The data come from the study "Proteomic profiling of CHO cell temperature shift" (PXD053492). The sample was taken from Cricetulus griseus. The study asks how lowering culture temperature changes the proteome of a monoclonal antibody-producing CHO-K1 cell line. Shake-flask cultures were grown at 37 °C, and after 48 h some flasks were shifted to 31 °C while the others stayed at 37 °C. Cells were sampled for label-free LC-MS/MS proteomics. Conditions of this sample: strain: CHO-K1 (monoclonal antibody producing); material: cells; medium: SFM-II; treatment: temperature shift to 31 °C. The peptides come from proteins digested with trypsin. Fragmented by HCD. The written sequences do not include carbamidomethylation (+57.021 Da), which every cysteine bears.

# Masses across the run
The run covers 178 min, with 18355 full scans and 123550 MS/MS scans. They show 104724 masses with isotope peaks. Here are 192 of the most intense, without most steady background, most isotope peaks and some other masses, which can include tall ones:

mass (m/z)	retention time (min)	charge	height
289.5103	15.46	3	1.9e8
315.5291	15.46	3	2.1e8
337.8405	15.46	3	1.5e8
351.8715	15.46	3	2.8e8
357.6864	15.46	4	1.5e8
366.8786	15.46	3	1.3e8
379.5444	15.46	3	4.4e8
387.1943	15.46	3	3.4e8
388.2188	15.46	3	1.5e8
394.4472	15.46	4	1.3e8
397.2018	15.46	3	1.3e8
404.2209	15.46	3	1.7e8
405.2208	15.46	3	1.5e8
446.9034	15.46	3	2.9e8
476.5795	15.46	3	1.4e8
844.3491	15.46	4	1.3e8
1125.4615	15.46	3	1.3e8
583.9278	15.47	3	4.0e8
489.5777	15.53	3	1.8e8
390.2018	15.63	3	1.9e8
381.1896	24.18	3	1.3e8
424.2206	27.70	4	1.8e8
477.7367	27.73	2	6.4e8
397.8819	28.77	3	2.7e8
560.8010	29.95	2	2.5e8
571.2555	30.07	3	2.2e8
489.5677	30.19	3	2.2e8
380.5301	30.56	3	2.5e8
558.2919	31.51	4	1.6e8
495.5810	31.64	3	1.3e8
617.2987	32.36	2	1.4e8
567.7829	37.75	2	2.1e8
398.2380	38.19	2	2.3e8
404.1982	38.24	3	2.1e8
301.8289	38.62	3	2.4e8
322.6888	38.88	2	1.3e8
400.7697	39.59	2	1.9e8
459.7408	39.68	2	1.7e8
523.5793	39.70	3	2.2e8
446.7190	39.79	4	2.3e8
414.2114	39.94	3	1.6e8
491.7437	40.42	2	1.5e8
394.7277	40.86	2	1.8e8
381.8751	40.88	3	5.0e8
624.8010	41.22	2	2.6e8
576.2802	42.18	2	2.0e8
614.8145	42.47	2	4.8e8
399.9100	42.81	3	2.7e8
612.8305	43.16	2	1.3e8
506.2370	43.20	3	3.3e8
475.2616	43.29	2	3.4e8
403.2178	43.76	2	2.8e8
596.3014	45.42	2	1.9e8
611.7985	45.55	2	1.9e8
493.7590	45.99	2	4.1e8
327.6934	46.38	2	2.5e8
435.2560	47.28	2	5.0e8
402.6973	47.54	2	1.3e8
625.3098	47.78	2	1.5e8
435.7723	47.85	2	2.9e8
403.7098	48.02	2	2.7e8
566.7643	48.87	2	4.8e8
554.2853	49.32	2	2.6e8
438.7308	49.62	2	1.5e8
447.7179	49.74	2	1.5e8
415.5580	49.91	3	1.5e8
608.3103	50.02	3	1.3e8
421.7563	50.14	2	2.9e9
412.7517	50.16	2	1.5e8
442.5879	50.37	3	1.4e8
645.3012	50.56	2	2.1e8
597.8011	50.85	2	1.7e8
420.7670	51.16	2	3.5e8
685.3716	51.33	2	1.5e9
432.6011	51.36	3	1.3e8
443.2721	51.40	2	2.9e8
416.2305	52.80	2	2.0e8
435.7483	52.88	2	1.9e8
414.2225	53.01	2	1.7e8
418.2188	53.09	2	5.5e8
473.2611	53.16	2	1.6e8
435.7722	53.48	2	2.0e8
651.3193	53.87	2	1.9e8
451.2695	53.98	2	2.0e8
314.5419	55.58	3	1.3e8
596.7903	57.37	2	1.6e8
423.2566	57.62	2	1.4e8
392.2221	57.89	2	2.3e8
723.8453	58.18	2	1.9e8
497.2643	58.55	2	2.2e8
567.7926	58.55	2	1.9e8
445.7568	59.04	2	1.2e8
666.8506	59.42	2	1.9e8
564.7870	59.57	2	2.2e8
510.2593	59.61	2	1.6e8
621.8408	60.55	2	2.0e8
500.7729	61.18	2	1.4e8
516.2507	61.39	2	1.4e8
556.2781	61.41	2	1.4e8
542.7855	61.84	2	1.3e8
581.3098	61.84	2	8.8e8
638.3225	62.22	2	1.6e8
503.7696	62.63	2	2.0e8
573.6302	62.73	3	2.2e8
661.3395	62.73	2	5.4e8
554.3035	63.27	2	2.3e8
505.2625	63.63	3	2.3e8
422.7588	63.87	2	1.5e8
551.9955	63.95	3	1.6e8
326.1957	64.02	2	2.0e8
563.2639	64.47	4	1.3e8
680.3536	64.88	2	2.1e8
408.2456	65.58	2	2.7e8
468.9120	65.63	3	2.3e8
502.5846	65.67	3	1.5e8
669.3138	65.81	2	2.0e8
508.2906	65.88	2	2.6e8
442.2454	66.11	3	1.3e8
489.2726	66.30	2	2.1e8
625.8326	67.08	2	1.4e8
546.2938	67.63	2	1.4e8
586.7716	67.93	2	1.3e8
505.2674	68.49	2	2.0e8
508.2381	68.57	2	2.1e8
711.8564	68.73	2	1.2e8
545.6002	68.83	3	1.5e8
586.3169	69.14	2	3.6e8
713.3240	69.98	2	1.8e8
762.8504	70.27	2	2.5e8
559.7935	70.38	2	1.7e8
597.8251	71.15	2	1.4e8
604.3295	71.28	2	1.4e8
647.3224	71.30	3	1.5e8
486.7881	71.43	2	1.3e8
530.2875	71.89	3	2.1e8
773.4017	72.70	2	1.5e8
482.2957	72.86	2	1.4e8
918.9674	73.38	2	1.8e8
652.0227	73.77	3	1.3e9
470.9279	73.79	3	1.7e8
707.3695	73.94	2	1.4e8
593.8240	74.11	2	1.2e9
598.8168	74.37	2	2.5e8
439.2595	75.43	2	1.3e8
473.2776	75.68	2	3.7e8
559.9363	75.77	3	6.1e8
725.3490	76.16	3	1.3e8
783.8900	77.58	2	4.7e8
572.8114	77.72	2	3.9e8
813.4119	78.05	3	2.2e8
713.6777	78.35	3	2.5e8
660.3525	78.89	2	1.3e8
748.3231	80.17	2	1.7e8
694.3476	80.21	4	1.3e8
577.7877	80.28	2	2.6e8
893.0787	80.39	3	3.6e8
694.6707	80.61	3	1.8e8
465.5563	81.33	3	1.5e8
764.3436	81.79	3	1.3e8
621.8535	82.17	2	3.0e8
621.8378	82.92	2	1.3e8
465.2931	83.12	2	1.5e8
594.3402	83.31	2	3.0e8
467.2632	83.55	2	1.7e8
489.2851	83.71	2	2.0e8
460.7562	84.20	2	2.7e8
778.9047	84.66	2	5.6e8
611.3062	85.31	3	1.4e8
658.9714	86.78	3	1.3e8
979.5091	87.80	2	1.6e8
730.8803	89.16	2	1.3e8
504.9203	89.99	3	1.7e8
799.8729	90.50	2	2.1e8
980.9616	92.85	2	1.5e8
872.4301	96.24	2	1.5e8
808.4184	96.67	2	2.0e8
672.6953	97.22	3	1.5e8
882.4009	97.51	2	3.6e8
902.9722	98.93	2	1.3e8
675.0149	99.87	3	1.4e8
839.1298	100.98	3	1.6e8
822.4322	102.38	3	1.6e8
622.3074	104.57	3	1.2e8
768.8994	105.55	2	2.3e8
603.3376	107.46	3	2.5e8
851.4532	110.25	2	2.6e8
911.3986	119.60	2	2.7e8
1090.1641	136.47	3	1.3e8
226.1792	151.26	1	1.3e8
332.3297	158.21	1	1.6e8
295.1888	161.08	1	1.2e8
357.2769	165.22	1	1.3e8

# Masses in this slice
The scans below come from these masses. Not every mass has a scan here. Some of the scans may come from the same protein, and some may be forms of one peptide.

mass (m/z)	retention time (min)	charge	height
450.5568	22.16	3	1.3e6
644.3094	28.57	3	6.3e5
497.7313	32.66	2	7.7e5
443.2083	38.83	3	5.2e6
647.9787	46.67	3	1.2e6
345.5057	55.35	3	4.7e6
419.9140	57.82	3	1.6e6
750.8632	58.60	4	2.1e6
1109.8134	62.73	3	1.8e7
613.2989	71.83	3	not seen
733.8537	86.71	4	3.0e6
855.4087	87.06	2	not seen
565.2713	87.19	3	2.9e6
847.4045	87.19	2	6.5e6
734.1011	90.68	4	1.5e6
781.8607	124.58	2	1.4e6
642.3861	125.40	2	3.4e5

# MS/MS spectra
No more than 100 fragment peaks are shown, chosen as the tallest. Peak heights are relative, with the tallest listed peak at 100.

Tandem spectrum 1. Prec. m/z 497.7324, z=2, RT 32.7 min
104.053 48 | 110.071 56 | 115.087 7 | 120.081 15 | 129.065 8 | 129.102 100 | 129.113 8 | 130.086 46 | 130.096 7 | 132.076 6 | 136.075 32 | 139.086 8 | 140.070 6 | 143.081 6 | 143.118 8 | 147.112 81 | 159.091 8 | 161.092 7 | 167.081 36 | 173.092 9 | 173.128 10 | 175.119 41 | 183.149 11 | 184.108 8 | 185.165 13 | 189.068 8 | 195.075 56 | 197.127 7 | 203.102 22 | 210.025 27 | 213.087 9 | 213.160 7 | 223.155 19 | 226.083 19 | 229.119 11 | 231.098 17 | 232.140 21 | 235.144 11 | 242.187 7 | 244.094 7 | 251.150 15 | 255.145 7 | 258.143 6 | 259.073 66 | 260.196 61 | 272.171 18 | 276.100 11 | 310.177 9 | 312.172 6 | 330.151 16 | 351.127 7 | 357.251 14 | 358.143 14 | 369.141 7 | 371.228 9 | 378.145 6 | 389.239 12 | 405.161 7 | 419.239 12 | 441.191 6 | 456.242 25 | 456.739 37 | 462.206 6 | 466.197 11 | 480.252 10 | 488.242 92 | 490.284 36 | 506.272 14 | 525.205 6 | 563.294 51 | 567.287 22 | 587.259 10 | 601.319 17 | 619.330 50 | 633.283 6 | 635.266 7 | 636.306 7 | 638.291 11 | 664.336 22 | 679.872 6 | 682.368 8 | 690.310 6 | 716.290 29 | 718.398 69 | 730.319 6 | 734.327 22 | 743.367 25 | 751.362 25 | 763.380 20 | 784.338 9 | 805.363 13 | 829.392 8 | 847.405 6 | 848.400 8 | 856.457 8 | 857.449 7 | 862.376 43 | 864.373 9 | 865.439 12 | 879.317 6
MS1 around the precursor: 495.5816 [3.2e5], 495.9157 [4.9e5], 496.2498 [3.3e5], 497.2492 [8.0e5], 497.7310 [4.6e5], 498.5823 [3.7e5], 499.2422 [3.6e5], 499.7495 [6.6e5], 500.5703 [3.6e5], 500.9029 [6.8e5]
Sequence: ENSTGSFPR
Match probability: 90%
From: LisH domain and HEAT repeat-containing protein (H671_5g14808, A0A061I5P3)
Annotated peaks: 120.081 Imm-F, 129.113 Imm-R, 175.119 y_1, 226.083 b_2-H2O, 244.094 b_2, 255.145 y_2-NH3, 272.171 y_2, 419.239 y_3, 506.272 y_4, 563.294 y_5, 664.336 y_6, 847.405 y_8-H2O
Further peaks fit a co-eluting peptide: QM(+15.99)VETELK [z=2] - 147.112 y_1, 260.196 y_2, 276.100 b_2, 389.239 y_3, 490.284 y_4, 619.330 y_5, 718.398 y_6

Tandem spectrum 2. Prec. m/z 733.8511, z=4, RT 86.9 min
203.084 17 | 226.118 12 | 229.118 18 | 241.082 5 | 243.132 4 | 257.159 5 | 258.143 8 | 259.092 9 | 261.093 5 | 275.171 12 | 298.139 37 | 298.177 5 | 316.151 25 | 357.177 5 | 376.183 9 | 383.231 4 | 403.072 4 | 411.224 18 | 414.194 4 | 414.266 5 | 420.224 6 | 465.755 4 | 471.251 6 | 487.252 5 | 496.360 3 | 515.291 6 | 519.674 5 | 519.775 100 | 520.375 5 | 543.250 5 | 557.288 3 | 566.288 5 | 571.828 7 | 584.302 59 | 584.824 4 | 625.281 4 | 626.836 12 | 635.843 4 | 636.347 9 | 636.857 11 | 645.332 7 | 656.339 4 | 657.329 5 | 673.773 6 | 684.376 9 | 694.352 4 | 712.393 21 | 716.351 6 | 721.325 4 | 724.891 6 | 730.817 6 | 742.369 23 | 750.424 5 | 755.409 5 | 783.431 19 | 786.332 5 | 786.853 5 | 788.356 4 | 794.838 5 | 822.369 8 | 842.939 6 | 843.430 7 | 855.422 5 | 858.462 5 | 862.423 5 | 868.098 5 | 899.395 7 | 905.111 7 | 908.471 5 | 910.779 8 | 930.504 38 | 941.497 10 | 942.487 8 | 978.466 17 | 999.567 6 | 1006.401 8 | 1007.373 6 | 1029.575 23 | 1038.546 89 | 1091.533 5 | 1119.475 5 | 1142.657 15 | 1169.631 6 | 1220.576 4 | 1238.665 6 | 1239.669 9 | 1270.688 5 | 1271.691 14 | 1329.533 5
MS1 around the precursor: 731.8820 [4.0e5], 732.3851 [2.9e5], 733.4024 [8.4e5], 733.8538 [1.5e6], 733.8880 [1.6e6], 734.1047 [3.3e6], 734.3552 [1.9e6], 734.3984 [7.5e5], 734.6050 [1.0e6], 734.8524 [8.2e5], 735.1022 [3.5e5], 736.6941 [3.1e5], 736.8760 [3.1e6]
Sequence: AMEEMNGKDLEGENIEIVFAKPPDQK
Match probability: 99%
From: Heterogeneous nuclear ribonucleoprotein Q (H671_4g13231, A0A061I130)
Annotated peaks: 203.084 b_2, 257.159 y_2-H2O, 258.143 y_2-NH3, 275.171 y_2, 357.177 int. ENI, 414.194 int. GENI, 465.755 y_8 2+, 487.252 y_4, 515.291 y_9 2+, 566.288 y_5-H2O, 571.828 y_10 2+, 584.302 y_5, 636.347 y_11 2+, 684.376 y_12-NH3 2+, 712.393 y_6, 783.431 y_7, 822.369 b_15-H2O 2+, 842.939 y_15 2+, 910.779 y_24 3+, 930.504 y_8, 1006.401 b_9, 1029.575 y_9, 1119.475 b_10, 1142.657 y_10, 1271.691 y_11

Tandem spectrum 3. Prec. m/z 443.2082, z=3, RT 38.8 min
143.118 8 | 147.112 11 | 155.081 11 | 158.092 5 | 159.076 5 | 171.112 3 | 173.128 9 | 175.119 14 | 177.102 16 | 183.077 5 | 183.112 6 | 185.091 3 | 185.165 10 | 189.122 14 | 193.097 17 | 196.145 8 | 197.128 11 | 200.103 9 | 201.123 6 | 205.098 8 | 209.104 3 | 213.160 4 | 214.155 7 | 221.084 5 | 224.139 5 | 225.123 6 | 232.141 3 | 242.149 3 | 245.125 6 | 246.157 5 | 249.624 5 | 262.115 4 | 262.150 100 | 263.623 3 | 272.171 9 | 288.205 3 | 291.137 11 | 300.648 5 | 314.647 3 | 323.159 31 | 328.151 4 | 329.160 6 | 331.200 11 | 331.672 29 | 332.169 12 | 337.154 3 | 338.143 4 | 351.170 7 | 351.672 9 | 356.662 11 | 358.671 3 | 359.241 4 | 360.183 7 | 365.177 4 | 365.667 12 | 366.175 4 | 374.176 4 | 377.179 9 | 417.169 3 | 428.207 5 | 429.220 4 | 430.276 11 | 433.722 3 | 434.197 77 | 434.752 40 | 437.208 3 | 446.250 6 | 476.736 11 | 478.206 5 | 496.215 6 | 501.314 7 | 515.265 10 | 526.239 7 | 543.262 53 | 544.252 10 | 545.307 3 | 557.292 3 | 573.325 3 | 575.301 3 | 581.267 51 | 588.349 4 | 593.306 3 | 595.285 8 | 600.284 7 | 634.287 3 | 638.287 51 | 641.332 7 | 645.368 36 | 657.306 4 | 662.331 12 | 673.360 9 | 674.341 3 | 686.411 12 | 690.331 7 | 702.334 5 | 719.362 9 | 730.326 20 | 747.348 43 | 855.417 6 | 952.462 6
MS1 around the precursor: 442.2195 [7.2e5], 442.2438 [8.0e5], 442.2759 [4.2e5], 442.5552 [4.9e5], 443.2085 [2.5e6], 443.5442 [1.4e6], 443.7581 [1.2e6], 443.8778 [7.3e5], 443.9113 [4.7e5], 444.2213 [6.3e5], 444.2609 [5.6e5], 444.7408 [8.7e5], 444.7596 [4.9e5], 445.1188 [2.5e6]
Sequence: unidentified
Part of the spectrum fits: QLGSAALAR [z=2] - 175.119 y_1, 242.149 b_2, 246.157 y_2, 359.241 y_3, 430.276 y_4, 501.314 y_5, 588.349 y_6, 645.368 y_7

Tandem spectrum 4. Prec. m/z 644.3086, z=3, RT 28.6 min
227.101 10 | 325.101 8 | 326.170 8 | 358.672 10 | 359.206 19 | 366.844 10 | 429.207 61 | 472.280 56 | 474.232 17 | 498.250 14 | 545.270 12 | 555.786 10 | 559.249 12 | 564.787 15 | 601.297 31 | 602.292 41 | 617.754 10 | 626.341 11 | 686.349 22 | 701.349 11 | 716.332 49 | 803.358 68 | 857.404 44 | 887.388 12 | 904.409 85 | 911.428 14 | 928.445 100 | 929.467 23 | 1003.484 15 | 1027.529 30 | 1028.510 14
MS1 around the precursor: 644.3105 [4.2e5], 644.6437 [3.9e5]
Sequence: KGTENGVNGAVTSNGADSPR
Match probability: 99%
From: Translocating chain-associated membrane protein (Tram1, A0A8C2LZF8)
Annotated peaks: 358.672 y_7 2+, 359.206 y_3, 429.207 b_9 2+, 474.232 y_4, 545.270 y_5, 555.786 b_12-H2O 2+, 564.787 b_12 2+, 602.292 y_6, 686.349 b_7, 701.349 y_15 2+, 716.332 y_7, 803.358 y_8, 857.404 b_9, 887.388 y_9-NH3, 904.409 y_9, 911.428 b_10-NH3, 928.445 b_10, 1003.484 y_10, 1027.529 b_11

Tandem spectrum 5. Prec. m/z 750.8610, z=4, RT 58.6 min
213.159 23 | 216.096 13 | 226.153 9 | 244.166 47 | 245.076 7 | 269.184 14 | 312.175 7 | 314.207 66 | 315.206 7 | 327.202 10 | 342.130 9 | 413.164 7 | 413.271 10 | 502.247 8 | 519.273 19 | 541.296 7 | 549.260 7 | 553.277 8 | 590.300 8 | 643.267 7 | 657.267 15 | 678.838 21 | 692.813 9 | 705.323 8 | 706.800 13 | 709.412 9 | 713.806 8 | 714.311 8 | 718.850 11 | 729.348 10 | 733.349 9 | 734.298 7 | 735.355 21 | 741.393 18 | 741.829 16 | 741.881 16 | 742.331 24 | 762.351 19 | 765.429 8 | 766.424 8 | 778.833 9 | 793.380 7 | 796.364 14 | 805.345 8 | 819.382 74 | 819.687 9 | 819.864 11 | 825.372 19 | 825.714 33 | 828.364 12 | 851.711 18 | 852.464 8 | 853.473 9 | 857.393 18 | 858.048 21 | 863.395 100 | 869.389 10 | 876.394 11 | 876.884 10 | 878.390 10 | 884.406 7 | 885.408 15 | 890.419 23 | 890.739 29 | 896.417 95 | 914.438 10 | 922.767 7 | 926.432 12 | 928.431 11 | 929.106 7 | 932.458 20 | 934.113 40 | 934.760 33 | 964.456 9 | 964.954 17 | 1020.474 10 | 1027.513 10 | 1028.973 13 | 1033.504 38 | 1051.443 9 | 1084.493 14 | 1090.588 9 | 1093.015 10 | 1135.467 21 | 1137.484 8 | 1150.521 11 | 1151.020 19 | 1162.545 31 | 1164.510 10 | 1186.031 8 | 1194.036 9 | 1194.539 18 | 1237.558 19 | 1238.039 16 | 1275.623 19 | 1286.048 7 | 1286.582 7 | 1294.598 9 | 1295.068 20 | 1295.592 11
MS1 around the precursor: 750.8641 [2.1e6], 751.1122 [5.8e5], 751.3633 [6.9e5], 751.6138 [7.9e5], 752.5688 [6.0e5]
Sequence: SLIVNSSDQETNKDGHLETLGGADSSTPK
Match probability: 99%
From: LisH domain and HEAT repeat-containing protein (H671_5g14808, A0A061I5P3)
Annotated peaks: 213.159 int. IV, 216.096 int. TN, 226.153 y_2-H2O, 244.166 y_2, 314.207 b_3, 327.202 y_3-H2O, 413.271 b_4, 502.247 y_5-NH3, 519.273 y_5, 705.323 y_7, 735.355 y_15 2+, 762.351 y_8, 796.364 y_23 3+, 819.382 y_9, 825.372 y_24 3+, 825.714 y_24 3+ 13C, 863.395 b_16 2+, 896.417 y_26 3+, 914.438 y_10-H2O, 926.432 b_9-H2O, 932.458 y_10, 934.113 y_27 3+, 964.456 y_19 2+, 964.954 y_19 2+ 13C, 1020.474 y_20-NH3 2+, 1028.973 y_20 2+, 1033.504 y_11, 1084.493 y_21-NH3 2+, 1093.015 y_21 2+, 1150.521 y_22 2+, 1151.020 y_22 2+ 13C, 1162.545 y_12, 1194.036 y_23 2+, 1194.539 y_23 2+ 13C, 1237.558 y_24 2+, 1275.623 y_13, 1286.048 y_25-NH3 2+, 1294.598 y_25 2+

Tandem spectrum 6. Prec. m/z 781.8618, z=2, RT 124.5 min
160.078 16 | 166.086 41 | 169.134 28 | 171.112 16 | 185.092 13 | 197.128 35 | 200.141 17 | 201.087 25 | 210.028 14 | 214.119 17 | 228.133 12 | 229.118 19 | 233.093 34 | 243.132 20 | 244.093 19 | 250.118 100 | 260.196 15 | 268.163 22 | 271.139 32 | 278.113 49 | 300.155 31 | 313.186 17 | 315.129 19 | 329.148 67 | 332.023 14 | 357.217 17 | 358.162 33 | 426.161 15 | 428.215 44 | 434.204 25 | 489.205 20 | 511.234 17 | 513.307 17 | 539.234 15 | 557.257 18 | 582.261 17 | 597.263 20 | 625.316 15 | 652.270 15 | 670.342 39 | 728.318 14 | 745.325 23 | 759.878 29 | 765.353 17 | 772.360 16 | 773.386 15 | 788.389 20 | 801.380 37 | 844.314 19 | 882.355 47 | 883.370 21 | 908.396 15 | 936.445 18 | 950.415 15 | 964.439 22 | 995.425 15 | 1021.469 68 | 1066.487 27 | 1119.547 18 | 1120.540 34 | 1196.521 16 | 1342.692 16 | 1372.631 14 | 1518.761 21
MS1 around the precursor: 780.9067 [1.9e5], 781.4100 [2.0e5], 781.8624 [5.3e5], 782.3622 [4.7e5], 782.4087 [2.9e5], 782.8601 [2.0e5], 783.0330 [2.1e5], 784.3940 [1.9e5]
Sequence: IAQDLEMYGVNYF
Match probability: 99%
From: Moesin (Msn, A0A8C2N5H4)
Annotated peaks: 166.086 y_1, 271.139 int. GVN, 313.186 b_3, 315.129 int. AQD, 329.148 y_2, 358.162 int. DLE, 426.161 y_3-NH3, 428.215 b_4, 434.204 int. YGVN, 582.261 y_5-NH3, 670.342 b_6, 745.325 y_6-NH3, 773.386 a_7, 801.380 b_7, 936.445 a_8, 964.439 b_8, 1021.469 b_9, 1120.540 b_10

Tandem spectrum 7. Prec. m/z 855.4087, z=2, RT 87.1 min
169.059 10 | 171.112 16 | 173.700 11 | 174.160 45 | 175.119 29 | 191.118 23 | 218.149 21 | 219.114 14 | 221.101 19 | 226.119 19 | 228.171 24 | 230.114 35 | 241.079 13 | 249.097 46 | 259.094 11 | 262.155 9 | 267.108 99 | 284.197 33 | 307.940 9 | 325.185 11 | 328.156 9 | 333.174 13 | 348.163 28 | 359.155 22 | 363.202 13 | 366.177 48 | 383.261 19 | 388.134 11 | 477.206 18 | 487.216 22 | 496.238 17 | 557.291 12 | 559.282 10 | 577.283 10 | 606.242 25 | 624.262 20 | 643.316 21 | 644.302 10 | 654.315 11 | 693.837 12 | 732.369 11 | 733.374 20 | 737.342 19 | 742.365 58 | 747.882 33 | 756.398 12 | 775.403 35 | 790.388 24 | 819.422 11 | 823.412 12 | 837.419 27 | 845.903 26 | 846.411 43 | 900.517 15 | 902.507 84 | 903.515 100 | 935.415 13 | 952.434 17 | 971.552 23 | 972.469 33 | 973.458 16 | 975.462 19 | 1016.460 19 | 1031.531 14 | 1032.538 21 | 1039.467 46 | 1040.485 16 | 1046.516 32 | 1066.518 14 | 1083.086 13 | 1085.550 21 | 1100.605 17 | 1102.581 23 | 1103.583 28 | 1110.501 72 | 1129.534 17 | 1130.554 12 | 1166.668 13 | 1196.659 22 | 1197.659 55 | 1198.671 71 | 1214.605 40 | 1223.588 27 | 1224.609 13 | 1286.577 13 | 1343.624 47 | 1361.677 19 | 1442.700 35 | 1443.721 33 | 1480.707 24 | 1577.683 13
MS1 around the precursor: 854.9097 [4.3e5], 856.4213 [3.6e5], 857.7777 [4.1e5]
Sequence: TQEQLASEM(+15.99)AELTSR
Match probability: 90%
From: Moesin (Msn, A0A8C2N5H4)
Annotated peaks: 175.119 y_1, 230.114 b_2, 262.155 y_2, 359.155 b_3, 363.202 y_3, 487.216 b_4, 654.315 b_6-NH3, 823.412 y_7, 846.411 parent-H2O 2+, 935.415 y_8-NH3, 952.434 y_8, 1039.467 y_9, 1046.516 y_10-CH4SO, 1110.501 y_10, 1223.588 y_11, 1480.707 y_13
Further peaks fit a co-eluting peptide: EHVEEISELFYDAK [z=2] - 218.149 y_2, 267.108 b_2, 333.174 y_3, 366.177 b_3, 496.238 y_4, 624.262 b_5, 737.342 b_6, 756.398 y_6, 972.469 y_8, 1085.550 y_9, 1442.700 y_12

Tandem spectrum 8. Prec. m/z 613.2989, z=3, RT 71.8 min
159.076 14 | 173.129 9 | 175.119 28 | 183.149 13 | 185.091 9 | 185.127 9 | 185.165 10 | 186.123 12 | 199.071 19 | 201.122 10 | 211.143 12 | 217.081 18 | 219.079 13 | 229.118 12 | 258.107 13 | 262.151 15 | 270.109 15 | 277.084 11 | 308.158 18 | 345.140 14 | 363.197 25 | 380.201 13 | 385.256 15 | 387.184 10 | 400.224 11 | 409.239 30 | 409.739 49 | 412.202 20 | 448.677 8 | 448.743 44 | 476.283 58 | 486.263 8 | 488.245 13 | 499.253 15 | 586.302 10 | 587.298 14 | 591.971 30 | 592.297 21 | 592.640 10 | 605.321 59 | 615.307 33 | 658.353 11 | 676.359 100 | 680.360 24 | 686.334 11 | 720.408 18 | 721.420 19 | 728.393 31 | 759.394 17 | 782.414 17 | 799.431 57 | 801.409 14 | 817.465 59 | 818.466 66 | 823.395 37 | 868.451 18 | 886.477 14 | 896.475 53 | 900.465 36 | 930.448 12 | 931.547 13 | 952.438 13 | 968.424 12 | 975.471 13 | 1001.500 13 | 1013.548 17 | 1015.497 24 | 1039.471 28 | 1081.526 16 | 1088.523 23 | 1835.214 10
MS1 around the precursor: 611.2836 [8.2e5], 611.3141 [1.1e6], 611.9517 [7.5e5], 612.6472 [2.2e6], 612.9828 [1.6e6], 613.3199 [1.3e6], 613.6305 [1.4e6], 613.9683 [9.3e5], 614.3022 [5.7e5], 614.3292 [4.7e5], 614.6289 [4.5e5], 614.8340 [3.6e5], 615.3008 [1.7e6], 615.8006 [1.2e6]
Compared with scan 7, this peptide measures about 128.07 Da heavier. The peaks in common include that scan's y_1, y_2, y_3, y_7, y_8 and y_9.
Sequence: KTQEQLASEM(+15.99)AELTSR
Match probability: 99%
From: Moesin (Msn, A0A8C2N5H4)
Annotated peaks: 159.076 int. AS, 175.119 y_1, 185.127 int. LA, 199.071 int. SE-H2O, 217.081 int. SE, 219.079 int. M(+15.99)A, 258.107 int. QE, 262.151 y_2, 277.084 int. EM(+15.99), 308.158 b_5 2+, 363.197 y_3, 380.201 y_7-CH4SO 2+, 400.224 b_7 2+, 412.202 y_7 2+, 476.283 y_4, 499.253 b_9-H2O 2+, 591.971 parent-CH4SO 3+, 605.321 y_5, 615.307 b_5, 658.353 y_6-H2O, 676.359 y_6, 728.393 b_6, 759.394 y_7-CH4SO, 782.414 b_7-NH3, 799.431 b_7, 823.395 y_7, 868.451 b_8-H2O, 952.438 y_8, 975.471 y_9-CH4SO, 1015.497 b_9, 1039.471 y_9

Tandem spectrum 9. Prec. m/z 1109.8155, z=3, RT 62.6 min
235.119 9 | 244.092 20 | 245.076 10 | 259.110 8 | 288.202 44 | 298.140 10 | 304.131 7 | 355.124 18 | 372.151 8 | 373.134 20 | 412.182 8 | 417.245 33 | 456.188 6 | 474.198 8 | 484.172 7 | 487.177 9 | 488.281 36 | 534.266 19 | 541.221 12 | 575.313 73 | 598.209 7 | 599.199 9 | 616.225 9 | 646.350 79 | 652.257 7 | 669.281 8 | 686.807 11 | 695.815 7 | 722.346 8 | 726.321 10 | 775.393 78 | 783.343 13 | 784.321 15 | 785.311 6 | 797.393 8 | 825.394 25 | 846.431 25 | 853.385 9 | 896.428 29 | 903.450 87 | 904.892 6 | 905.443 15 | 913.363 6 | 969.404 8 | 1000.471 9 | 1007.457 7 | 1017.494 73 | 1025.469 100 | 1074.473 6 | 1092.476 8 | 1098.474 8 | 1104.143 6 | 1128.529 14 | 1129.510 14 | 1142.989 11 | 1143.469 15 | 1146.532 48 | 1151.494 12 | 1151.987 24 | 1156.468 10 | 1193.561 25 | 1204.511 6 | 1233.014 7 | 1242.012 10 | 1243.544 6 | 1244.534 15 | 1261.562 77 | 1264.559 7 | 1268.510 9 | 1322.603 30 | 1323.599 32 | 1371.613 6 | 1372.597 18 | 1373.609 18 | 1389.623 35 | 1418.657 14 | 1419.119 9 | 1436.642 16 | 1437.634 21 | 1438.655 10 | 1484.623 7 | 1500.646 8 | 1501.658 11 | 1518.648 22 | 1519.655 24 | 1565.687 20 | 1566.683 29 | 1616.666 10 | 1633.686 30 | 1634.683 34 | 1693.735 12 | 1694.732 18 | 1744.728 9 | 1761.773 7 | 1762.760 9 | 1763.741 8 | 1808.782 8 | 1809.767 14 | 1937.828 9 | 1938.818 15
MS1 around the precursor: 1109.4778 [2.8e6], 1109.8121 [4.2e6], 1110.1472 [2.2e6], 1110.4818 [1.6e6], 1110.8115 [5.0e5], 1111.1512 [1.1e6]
Sequence: TAMSTPHVAEPAENEQDEQDENGAEASAELR selected as M+1
Match probability: 90%
From: Moesin (Msn, A0A8C2N5H4)
Annotated peaks: 235.119 int. PH, 244.092 int. EN, 245.076 int. DE, 288.202 y_2, 298.140 int. AEP, 304.131 b_3, 355.124 int. ENE-H2O, 372.151 int. NEQ, 373.134 int. ENE, 412.182 int. PAEN, 417.245 y_3, 474.198 b_5-H2O, 487.177 int. NEQD, 488.281 y_4, 534.266 int. PHVAE, 541.221 int. PAENE, 575.313 y_5, 646.350 y_6, 669.281 int. PAENEQ, 686.807 y_13-NH3 2+, 726.321 b_7, 775.393 y_7, 783.343 b_15 2+, 797.393 a_8, 825.394 b_8, 846.431 y_8, 896.428 b_9, 903.450 y_9, 904.892 b_17 2+, 969.404 b_18 2+, 1000.471 y_10-NH3, 1007.457 b_10-H2O, 1017.494 y_10, 1025.469 b_10, 1128.529 y_11-H2O, 1129.510 y_11-NH3, 1146.532 y_11, 1151.494 y_21 2+, 1151.987 y_21 2+ 13C, 1193.561 b_12, 1243.544 y_12-H2O, 1244.534 y_12-NH3, 1261.562 y_12, 1322.603 b_13, 1323.599 b_13 13C, 1371.613 y_13-H2O, 1372.597 y_13-NH3, 1373.609 y_13-NH3 13C, 1389.623 y_13, 1436.642 b_14, 1437.634 b_14 13C, 1500.646 y_14-H2O, 1501.658 y_14-H2O 13C, 1518.648 y_14, 1519.655 y_14 13C, 1565.687 b_15, 1566.683 b_15 13C, 1616.666 y_15-NH3, 1633.686 y_15, 1634.683 y_15 13C, 1693.735 b_16, 1694.732 b_16 13C, 1744.728 y_16-NH3, 1808.782 b_17, 1937.828 b_18, 1938.818 b_18 13C

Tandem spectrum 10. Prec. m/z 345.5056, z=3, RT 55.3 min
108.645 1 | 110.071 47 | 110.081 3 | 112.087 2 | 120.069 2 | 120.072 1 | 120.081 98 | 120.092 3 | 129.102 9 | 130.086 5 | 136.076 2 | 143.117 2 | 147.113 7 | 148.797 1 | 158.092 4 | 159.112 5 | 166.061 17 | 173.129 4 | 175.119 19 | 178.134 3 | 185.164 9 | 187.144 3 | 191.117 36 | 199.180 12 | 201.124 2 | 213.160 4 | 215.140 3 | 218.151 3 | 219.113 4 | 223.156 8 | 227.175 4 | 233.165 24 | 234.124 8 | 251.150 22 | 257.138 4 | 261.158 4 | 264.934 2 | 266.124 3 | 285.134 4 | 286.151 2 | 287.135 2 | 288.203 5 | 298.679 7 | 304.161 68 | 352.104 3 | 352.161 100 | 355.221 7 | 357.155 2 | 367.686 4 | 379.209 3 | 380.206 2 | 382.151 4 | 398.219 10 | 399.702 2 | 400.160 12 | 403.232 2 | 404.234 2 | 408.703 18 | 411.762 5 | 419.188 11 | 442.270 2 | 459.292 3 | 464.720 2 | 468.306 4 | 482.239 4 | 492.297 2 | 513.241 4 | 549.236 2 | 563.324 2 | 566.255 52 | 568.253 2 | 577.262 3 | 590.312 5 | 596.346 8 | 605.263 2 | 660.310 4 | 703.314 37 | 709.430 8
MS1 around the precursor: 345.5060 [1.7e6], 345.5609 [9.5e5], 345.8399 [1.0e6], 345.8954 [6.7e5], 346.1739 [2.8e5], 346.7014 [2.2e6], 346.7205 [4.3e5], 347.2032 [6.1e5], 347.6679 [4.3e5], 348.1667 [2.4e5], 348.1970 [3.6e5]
Sequence: AFIHFDER
Match probability: 99%
From: Heterogeneous nuclear ribonucleoprotein Q (H671_4g13231, A0A061I130)
Annotated peaks: 110.071 Imm-H, 112.087 Imm-R-NH3, 120.081 Imm-F, 158.092 y_1-NH3, 175.119 y_1, 191.117 a_2, 219.113 b_2, 223.156 int. IH-CO, 233.165 int. FI-CO, 251.150 int. IH, 257.138 int. HF-CO, 261.158 int. FI, 285.134 int. HF, 286.151 y_2-H2O, 287.135 y_2-NH3, 304.161 y_2, 352.161 y_5 2+, 398.219 int. FIH, 399.702 y_6-H2O 2+, 400.160 int. HFD, 408.703 y_6 2+, 419.188 y_3, 482.239 y_7 2+, 513.241 int. IHFD, 566.255 y_4, 703.314 y_5

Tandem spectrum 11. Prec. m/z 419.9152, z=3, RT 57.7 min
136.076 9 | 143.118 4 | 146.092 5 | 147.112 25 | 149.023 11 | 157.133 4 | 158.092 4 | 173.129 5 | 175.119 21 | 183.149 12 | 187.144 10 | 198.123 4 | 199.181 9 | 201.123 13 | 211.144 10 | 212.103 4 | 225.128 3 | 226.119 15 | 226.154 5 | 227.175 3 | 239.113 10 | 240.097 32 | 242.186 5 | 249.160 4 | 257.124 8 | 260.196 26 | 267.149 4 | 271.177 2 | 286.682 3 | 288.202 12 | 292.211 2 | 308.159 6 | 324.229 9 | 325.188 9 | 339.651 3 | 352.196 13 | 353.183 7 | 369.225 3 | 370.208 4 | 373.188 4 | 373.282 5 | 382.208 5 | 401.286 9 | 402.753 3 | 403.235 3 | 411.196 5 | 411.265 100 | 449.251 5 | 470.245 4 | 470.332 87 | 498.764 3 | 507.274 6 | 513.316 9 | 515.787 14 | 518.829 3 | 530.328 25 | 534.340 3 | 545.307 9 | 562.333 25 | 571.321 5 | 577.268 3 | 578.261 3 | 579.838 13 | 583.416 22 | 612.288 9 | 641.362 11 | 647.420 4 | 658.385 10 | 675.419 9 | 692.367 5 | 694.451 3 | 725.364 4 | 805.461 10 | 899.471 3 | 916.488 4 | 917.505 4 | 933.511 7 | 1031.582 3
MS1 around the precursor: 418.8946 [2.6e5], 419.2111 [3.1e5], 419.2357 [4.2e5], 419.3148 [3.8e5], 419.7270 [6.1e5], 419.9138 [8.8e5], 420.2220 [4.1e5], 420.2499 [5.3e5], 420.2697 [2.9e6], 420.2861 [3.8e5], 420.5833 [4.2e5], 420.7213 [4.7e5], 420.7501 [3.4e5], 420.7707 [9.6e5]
Sequence: VKPQFQEILR
Match probability: 99%
From: LisH domain and HEAT repeat-containing protein (H671_5g14808, A0A061I5P3)
Annotated peaks: 158.092 y_1-NH3, 175.119 y_1, 211.144 b_2-NH3, 271.177 y_2-NH3, 288.202 y_2, 373.188 int. PQF, 401.286 y_3, 403.235 y_6 2+, 507.274 y_8-NH3 2+, 515.787 y_8 2+, 530.328 y_4, 571.321 y_9-NH3 2+, 579.838 y_9 2+, 641.362 y_5-NH3, 658.385 y_5, 805.461 y_6, 916.488 y_7-NH3, 933.511 y_7

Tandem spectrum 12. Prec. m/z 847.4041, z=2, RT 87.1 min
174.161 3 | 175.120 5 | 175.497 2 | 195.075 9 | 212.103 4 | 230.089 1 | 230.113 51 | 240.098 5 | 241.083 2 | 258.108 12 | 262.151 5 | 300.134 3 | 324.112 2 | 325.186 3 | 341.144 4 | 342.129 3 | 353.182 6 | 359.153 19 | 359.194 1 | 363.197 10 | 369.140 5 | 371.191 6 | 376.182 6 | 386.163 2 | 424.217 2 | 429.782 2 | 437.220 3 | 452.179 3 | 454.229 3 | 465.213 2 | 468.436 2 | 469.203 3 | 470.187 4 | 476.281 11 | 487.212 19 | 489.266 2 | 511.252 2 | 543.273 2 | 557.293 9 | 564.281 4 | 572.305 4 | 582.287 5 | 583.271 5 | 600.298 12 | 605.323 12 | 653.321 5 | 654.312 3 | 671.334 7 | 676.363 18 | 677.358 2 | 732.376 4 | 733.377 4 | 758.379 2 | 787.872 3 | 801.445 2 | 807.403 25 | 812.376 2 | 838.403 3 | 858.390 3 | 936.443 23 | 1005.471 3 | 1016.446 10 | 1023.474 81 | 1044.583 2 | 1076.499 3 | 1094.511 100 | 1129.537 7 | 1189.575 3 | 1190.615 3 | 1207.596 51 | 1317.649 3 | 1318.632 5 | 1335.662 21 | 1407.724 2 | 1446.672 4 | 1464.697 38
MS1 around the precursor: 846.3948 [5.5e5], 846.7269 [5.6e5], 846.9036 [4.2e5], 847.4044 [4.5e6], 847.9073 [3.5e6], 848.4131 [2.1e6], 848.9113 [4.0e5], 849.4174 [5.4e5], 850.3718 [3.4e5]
Relative to scan 7, this peptide measures about 16.01 Da lighter. The peaks in common include scan 7's b_2, b_3, b_4, y_1, y_2 and y_3. Moved by the same mass: scan 7's y_7 to 807.403, y_8 to 936.443, y_9 to 1023.474, y_10 to 1094.511, y_11 to 1207.596.
Sequence: TQEQLASEMAELTSR
Match probability: 99%
From: Moesin (Msn, A0A8C2N5H4)
Annotated peaks: 175.120 y_1, 212.103 b_2-H2O, 230.113 b_2, 240.098 int. QE-H2O, 258.108 int. QE, 262.151 y_2, 341.144 b_3-H2O, 342.129 b_3-NH3, 353.182 int. EQL-H2O, 359.153 b_3, 363.197 y_3, 371.191 int. EQL, 386.163 int. QEQ, 469.203 b_4-H2O, 470.187 b_4-NH3, 476.281 y_4, 487.212 b_4, 572.305 a_5, 582.287 b_5-H2O, 583.271 b_5-NH3, 600.298 b_5, 605.323 y_5, 653.321 b_6-H2O, 654.312 b_6-NH3, 671.334 b_6, 676.363 y_6, 787.872 y_14-H2O 2+, 807.403 y_7, 838.403 parent-H2O 2+, 936.443 y_8, 1005.471 y_9-H2O, 1023.474 y_9, 1076.499 y_10-H2O, 1094.511 y_10, 1189.575 y_11-H2O, 1207.596 y_11, 1317.649 y_12-H2O, 1318.632 y_12-NH3, 1335.662 y_12, 1446.672 y_13-H2O, 1464.697 y_13
Further peaks fit a co-eluting peptide: VSMFVLGTGDEPPSEK [z=2] - 465.213 b_4, 557.293 y_5, 564.281 b_5, 1016.446 y_10, 1129.537 y_11

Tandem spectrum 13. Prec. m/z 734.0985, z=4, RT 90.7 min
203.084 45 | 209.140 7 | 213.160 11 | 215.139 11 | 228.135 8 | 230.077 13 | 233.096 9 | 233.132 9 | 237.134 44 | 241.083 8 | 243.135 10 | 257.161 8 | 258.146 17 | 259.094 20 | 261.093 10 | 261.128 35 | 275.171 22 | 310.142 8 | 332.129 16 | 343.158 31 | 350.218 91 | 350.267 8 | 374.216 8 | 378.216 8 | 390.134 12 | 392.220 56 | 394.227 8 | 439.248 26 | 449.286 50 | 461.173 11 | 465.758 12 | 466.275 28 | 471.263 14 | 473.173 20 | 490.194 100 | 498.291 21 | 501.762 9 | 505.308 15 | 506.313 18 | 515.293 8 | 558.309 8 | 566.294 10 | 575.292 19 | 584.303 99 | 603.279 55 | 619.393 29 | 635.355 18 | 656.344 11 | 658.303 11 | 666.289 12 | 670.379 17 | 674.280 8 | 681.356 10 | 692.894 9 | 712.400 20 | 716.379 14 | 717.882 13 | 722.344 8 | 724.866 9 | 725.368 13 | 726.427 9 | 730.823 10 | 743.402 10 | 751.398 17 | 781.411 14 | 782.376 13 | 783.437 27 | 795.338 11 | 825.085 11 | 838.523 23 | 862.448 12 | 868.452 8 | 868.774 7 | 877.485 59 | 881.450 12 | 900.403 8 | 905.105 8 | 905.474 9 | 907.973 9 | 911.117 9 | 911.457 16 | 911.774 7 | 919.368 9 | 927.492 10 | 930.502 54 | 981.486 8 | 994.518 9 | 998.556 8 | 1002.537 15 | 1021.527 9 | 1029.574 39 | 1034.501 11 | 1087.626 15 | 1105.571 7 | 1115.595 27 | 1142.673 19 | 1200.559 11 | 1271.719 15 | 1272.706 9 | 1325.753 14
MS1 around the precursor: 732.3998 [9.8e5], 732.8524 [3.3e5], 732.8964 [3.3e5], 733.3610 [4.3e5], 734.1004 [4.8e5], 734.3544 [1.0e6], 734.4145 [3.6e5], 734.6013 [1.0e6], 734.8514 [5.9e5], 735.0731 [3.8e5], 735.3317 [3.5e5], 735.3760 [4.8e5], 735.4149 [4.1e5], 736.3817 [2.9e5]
Relative to scan 2, the neutral mass is about 0.99 Da heavier. The peaks in common include that scan's y_5, y_6, y_7, y_8, y_8 2+, y_9, y_9 2+ and y_10. Moved by the same mass, divided by the ion's charge: that scan's y_24 3+ to 911.117.
Sequence: AMEEMN(+0.98)GKDLEGENIEIVFAKPPDQK
Match probability: 80%
Alternative assignments: AMEEMNGKDLEGEN(+0.98)IEIVFAKPPDQK, 10%
Positional isomers that this scan does not fully resolve.
From: Heterogeneous nuclear ribonucleoprotein Q (H671_4g13231, A0A061I130)
Annotated peaks (top candidate): 203.084 b_2, 257.161 y_2-H2O, 258.146 y_2-NH3, 275.171 y_2, 310.142 int. PPD, 332.129 b_3, 390.134 int. MEE, 392.220 y_7 2+, 461.173 b_4, 465.758 y_8 2+, 515.293 y_9 2+, 566.294 y_5-H2O, 584.303 y_5, 681.356 y_18 3+, 692.894 y_12 2+, 712.400 y_6, 781.411 y_21 3+, 783.437 y_7, 825.085 y_22 3+, 911.117 y_24 3+, 911.457 y_24 3+ 13C, 930.502 y_8, 1021.527 y_18 2+, 1029.574 y_9, 1105.571 y_20-NH3 2+, 1142.673 y_10, 1271.719 y_11

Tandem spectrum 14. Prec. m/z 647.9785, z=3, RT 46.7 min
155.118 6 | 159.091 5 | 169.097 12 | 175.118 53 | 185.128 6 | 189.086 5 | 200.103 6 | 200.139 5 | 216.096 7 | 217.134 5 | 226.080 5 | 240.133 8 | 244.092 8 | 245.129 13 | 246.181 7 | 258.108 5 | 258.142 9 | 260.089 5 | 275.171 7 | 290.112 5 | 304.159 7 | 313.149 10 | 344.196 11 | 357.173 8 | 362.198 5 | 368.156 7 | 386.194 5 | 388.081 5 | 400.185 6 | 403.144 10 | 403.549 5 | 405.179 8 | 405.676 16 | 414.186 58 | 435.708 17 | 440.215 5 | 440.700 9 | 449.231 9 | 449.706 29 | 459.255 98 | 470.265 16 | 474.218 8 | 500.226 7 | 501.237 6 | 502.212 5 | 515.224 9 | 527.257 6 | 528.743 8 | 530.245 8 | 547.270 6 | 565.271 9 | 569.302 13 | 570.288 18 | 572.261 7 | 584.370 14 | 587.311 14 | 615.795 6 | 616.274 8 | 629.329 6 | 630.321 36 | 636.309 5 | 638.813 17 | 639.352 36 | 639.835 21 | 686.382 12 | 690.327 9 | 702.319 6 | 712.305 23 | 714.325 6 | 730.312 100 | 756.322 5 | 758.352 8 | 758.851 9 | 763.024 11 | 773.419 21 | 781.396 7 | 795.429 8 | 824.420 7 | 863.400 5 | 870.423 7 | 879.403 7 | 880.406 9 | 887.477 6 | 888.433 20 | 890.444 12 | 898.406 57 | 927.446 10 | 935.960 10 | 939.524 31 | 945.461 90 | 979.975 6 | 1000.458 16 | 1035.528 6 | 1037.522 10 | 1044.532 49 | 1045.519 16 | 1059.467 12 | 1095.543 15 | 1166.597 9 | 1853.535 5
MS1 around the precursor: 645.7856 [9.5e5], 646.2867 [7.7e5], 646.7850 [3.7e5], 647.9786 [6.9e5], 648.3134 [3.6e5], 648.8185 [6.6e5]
Sequence: TEHFTNPAVGDSVQPSQK
Match probability: 99%
From: LisH domain and HEAT repeat-containing protein (H671_5g14808, A0A061I5P3)
Annotated peaks: 169.097 int. PA, 216.096 int. TN, 258.142 y_2-NH3, 260.089 int. GDS, 275.171 y_2, 313.149 int. TNP, 344.196 y_3-H2O, 362.198 y_3, 368.156 b_3, 405.179 b_7-H2O 2+, 405.676 b_7-NH3 2+, 414.186 b_7 2+, 440.215 int. PAVGD, 440.700 b_8-H2O 2+, 449.706 b_8 2+, 459.255 y_4, 500.226 int. HFTN, 515.224 b_4, 569.302 y_5-H2O, 570.288 y_5-NH3, 587.311 y_5, 616.274 b_5, 686.382 y_6, 702.319 a_6, 712.305 b_6-H2O, 730.312 b_6, 773.419 y_7, 870.423 y_8-H2O, 880.406 b_8-H2O, 888.433 y_8, 898.406 b_8, 927.446 y_9-H2O, 945.461 y_9, 1044.532 y_10

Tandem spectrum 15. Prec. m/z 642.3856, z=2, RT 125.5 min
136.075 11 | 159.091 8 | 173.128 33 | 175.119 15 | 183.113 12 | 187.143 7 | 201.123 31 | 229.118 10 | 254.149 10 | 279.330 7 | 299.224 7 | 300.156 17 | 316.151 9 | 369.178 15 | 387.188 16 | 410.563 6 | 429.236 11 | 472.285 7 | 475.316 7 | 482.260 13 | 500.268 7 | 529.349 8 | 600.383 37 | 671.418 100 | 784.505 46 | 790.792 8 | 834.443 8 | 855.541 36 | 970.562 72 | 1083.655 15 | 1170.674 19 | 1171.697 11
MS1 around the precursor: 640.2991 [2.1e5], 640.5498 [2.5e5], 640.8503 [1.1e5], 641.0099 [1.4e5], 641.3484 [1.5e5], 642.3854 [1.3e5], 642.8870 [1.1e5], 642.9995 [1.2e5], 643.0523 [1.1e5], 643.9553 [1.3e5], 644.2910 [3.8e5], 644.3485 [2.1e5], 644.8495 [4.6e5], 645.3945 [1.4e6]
Sequence: LSIDAIAAQLLR
Match probability: 99%
From: LisH domain and HEAT repeat-containing protein (H671_5g14808, A0A061I5P3)
Annotated peaks: 173.128 a_2, 175.119 y_1, 183.113 b_2-H2O, 201.123 b_2, 229.118 int. ID, 300.156 int. IDA, 316.151 int. SID, 387.188 int. SIDA, 429.236 b_4, 482.260 b_5-H2O, 500.268 b_5, 529.349 y_4, 600.383 y_5, 671.418 y_6, 784.505 y_7, 855.541 y_8, 970.562 y_9, 1083.655 y_10, 1170.674 y_11

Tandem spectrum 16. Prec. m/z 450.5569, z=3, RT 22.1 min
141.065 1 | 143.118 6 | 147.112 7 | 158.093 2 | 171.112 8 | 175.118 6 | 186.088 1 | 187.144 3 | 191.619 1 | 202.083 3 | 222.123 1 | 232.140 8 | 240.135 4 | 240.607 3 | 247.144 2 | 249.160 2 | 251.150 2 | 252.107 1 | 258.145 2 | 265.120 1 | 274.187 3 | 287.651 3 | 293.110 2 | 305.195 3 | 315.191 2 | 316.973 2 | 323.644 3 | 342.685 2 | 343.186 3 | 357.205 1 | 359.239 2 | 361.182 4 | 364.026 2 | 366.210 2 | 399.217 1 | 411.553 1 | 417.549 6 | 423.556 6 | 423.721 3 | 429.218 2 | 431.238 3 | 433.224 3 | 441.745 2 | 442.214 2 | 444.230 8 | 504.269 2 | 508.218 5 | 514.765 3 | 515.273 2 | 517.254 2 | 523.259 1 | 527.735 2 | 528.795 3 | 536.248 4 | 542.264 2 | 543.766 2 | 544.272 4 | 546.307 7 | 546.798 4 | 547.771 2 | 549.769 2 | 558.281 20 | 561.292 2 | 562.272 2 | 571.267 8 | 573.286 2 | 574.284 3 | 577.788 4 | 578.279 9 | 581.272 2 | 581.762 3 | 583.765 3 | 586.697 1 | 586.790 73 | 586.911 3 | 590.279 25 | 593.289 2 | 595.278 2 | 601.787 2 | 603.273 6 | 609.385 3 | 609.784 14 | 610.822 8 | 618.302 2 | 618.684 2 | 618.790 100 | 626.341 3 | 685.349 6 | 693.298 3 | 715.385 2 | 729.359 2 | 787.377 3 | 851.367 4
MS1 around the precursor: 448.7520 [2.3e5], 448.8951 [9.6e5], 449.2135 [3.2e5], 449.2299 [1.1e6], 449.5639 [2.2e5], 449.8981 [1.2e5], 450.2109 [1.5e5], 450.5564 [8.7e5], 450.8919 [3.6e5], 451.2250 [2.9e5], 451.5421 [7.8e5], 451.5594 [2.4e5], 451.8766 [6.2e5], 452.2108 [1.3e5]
Sequence: none found

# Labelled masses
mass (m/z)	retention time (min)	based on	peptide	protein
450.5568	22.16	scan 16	unknown	-
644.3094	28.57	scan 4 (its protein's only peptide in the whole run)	KGTENGVNGAVTSNGADSPR	Tram1 (rests on one peptide)
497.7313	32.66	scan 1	ENSTGSFPR	LisH domain and HEAT repeat-containing protein (A0A061I5P3)
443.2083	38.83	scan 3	unknown	-
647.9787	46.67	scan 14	TEHFTNPAVGDSVQPSQK	LisH domain and HEAT repeat-containing protein (A0A061I5P3)
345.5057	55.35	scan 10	AFIHFDER	Heterogeneous nuclear ribonucleoprotein Q (A0A061I130)
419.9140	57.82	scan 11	VKPQFQEILR	LisH domain and HEAT repeat-containing protein (A0A061I5P3)
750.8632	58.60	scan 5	SLIVNSSDQETNKDGHLETLGGADSSTPK	LisH domain and HEAT repeat-containing protein (A0A061I5P3)
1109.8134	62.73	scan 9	TAMSTPHVAEPAENEQDEQDENGAEASAELR selected as M+1	Msn
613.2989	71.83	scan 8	KTQEQLASEM(+15.99)AELTSR	Msn
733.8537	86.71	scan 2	AMEEMNGKDLEGENIEIVFAKPPDQK	Heterogeneous nuclear ribonucleoprotein Q (A0A061I130)
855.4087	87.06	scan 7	TQEQLASEM(+15.99)AELTSR	Msn
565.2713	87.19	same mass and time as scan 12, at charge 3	TQEQLASEMAELTSR	Msn
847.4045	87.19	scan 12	TQEQLASEMAELTSR	Msn
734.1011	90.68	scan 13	AMEEMN(+0.98)GKDLEGENIEIVFAKPPDQK (site uncertain)	Heterogeneous nuclear ribonucleoprotein Q (A0A061I130)
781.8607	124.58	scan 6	IAQDLEMYGVNYF	Msn
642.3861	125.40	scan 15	LSIDAIAAQLLR	LisH domain and HEAT repeat-containing protein (A0A061I5P3)

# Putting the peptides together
- Scans 1, 5, 11, 14 and 15: 5 peptides of LisH domain and HEAT repeat-containing protein (H671_5g14808, A0A061I5P3). These scans cover residues 92-103, 392-409, 417-454 and 907-916 of its 1278 residues.
- Scans 2, 10 and 13: 2 peptides of Heterogeneous nuclear ribonucleoprotein Q (H671_4g13231, A0A061I130). These scans cover residues 380-387 and 393-418 of its 568 residues.
- Scans 6, 7, 8, 9 and 12: 4 peptides of Moesin (Msn, A0A8C2N5H4). These scans cover residues 194-206, 412-427 and 465-495 of its 577 residues.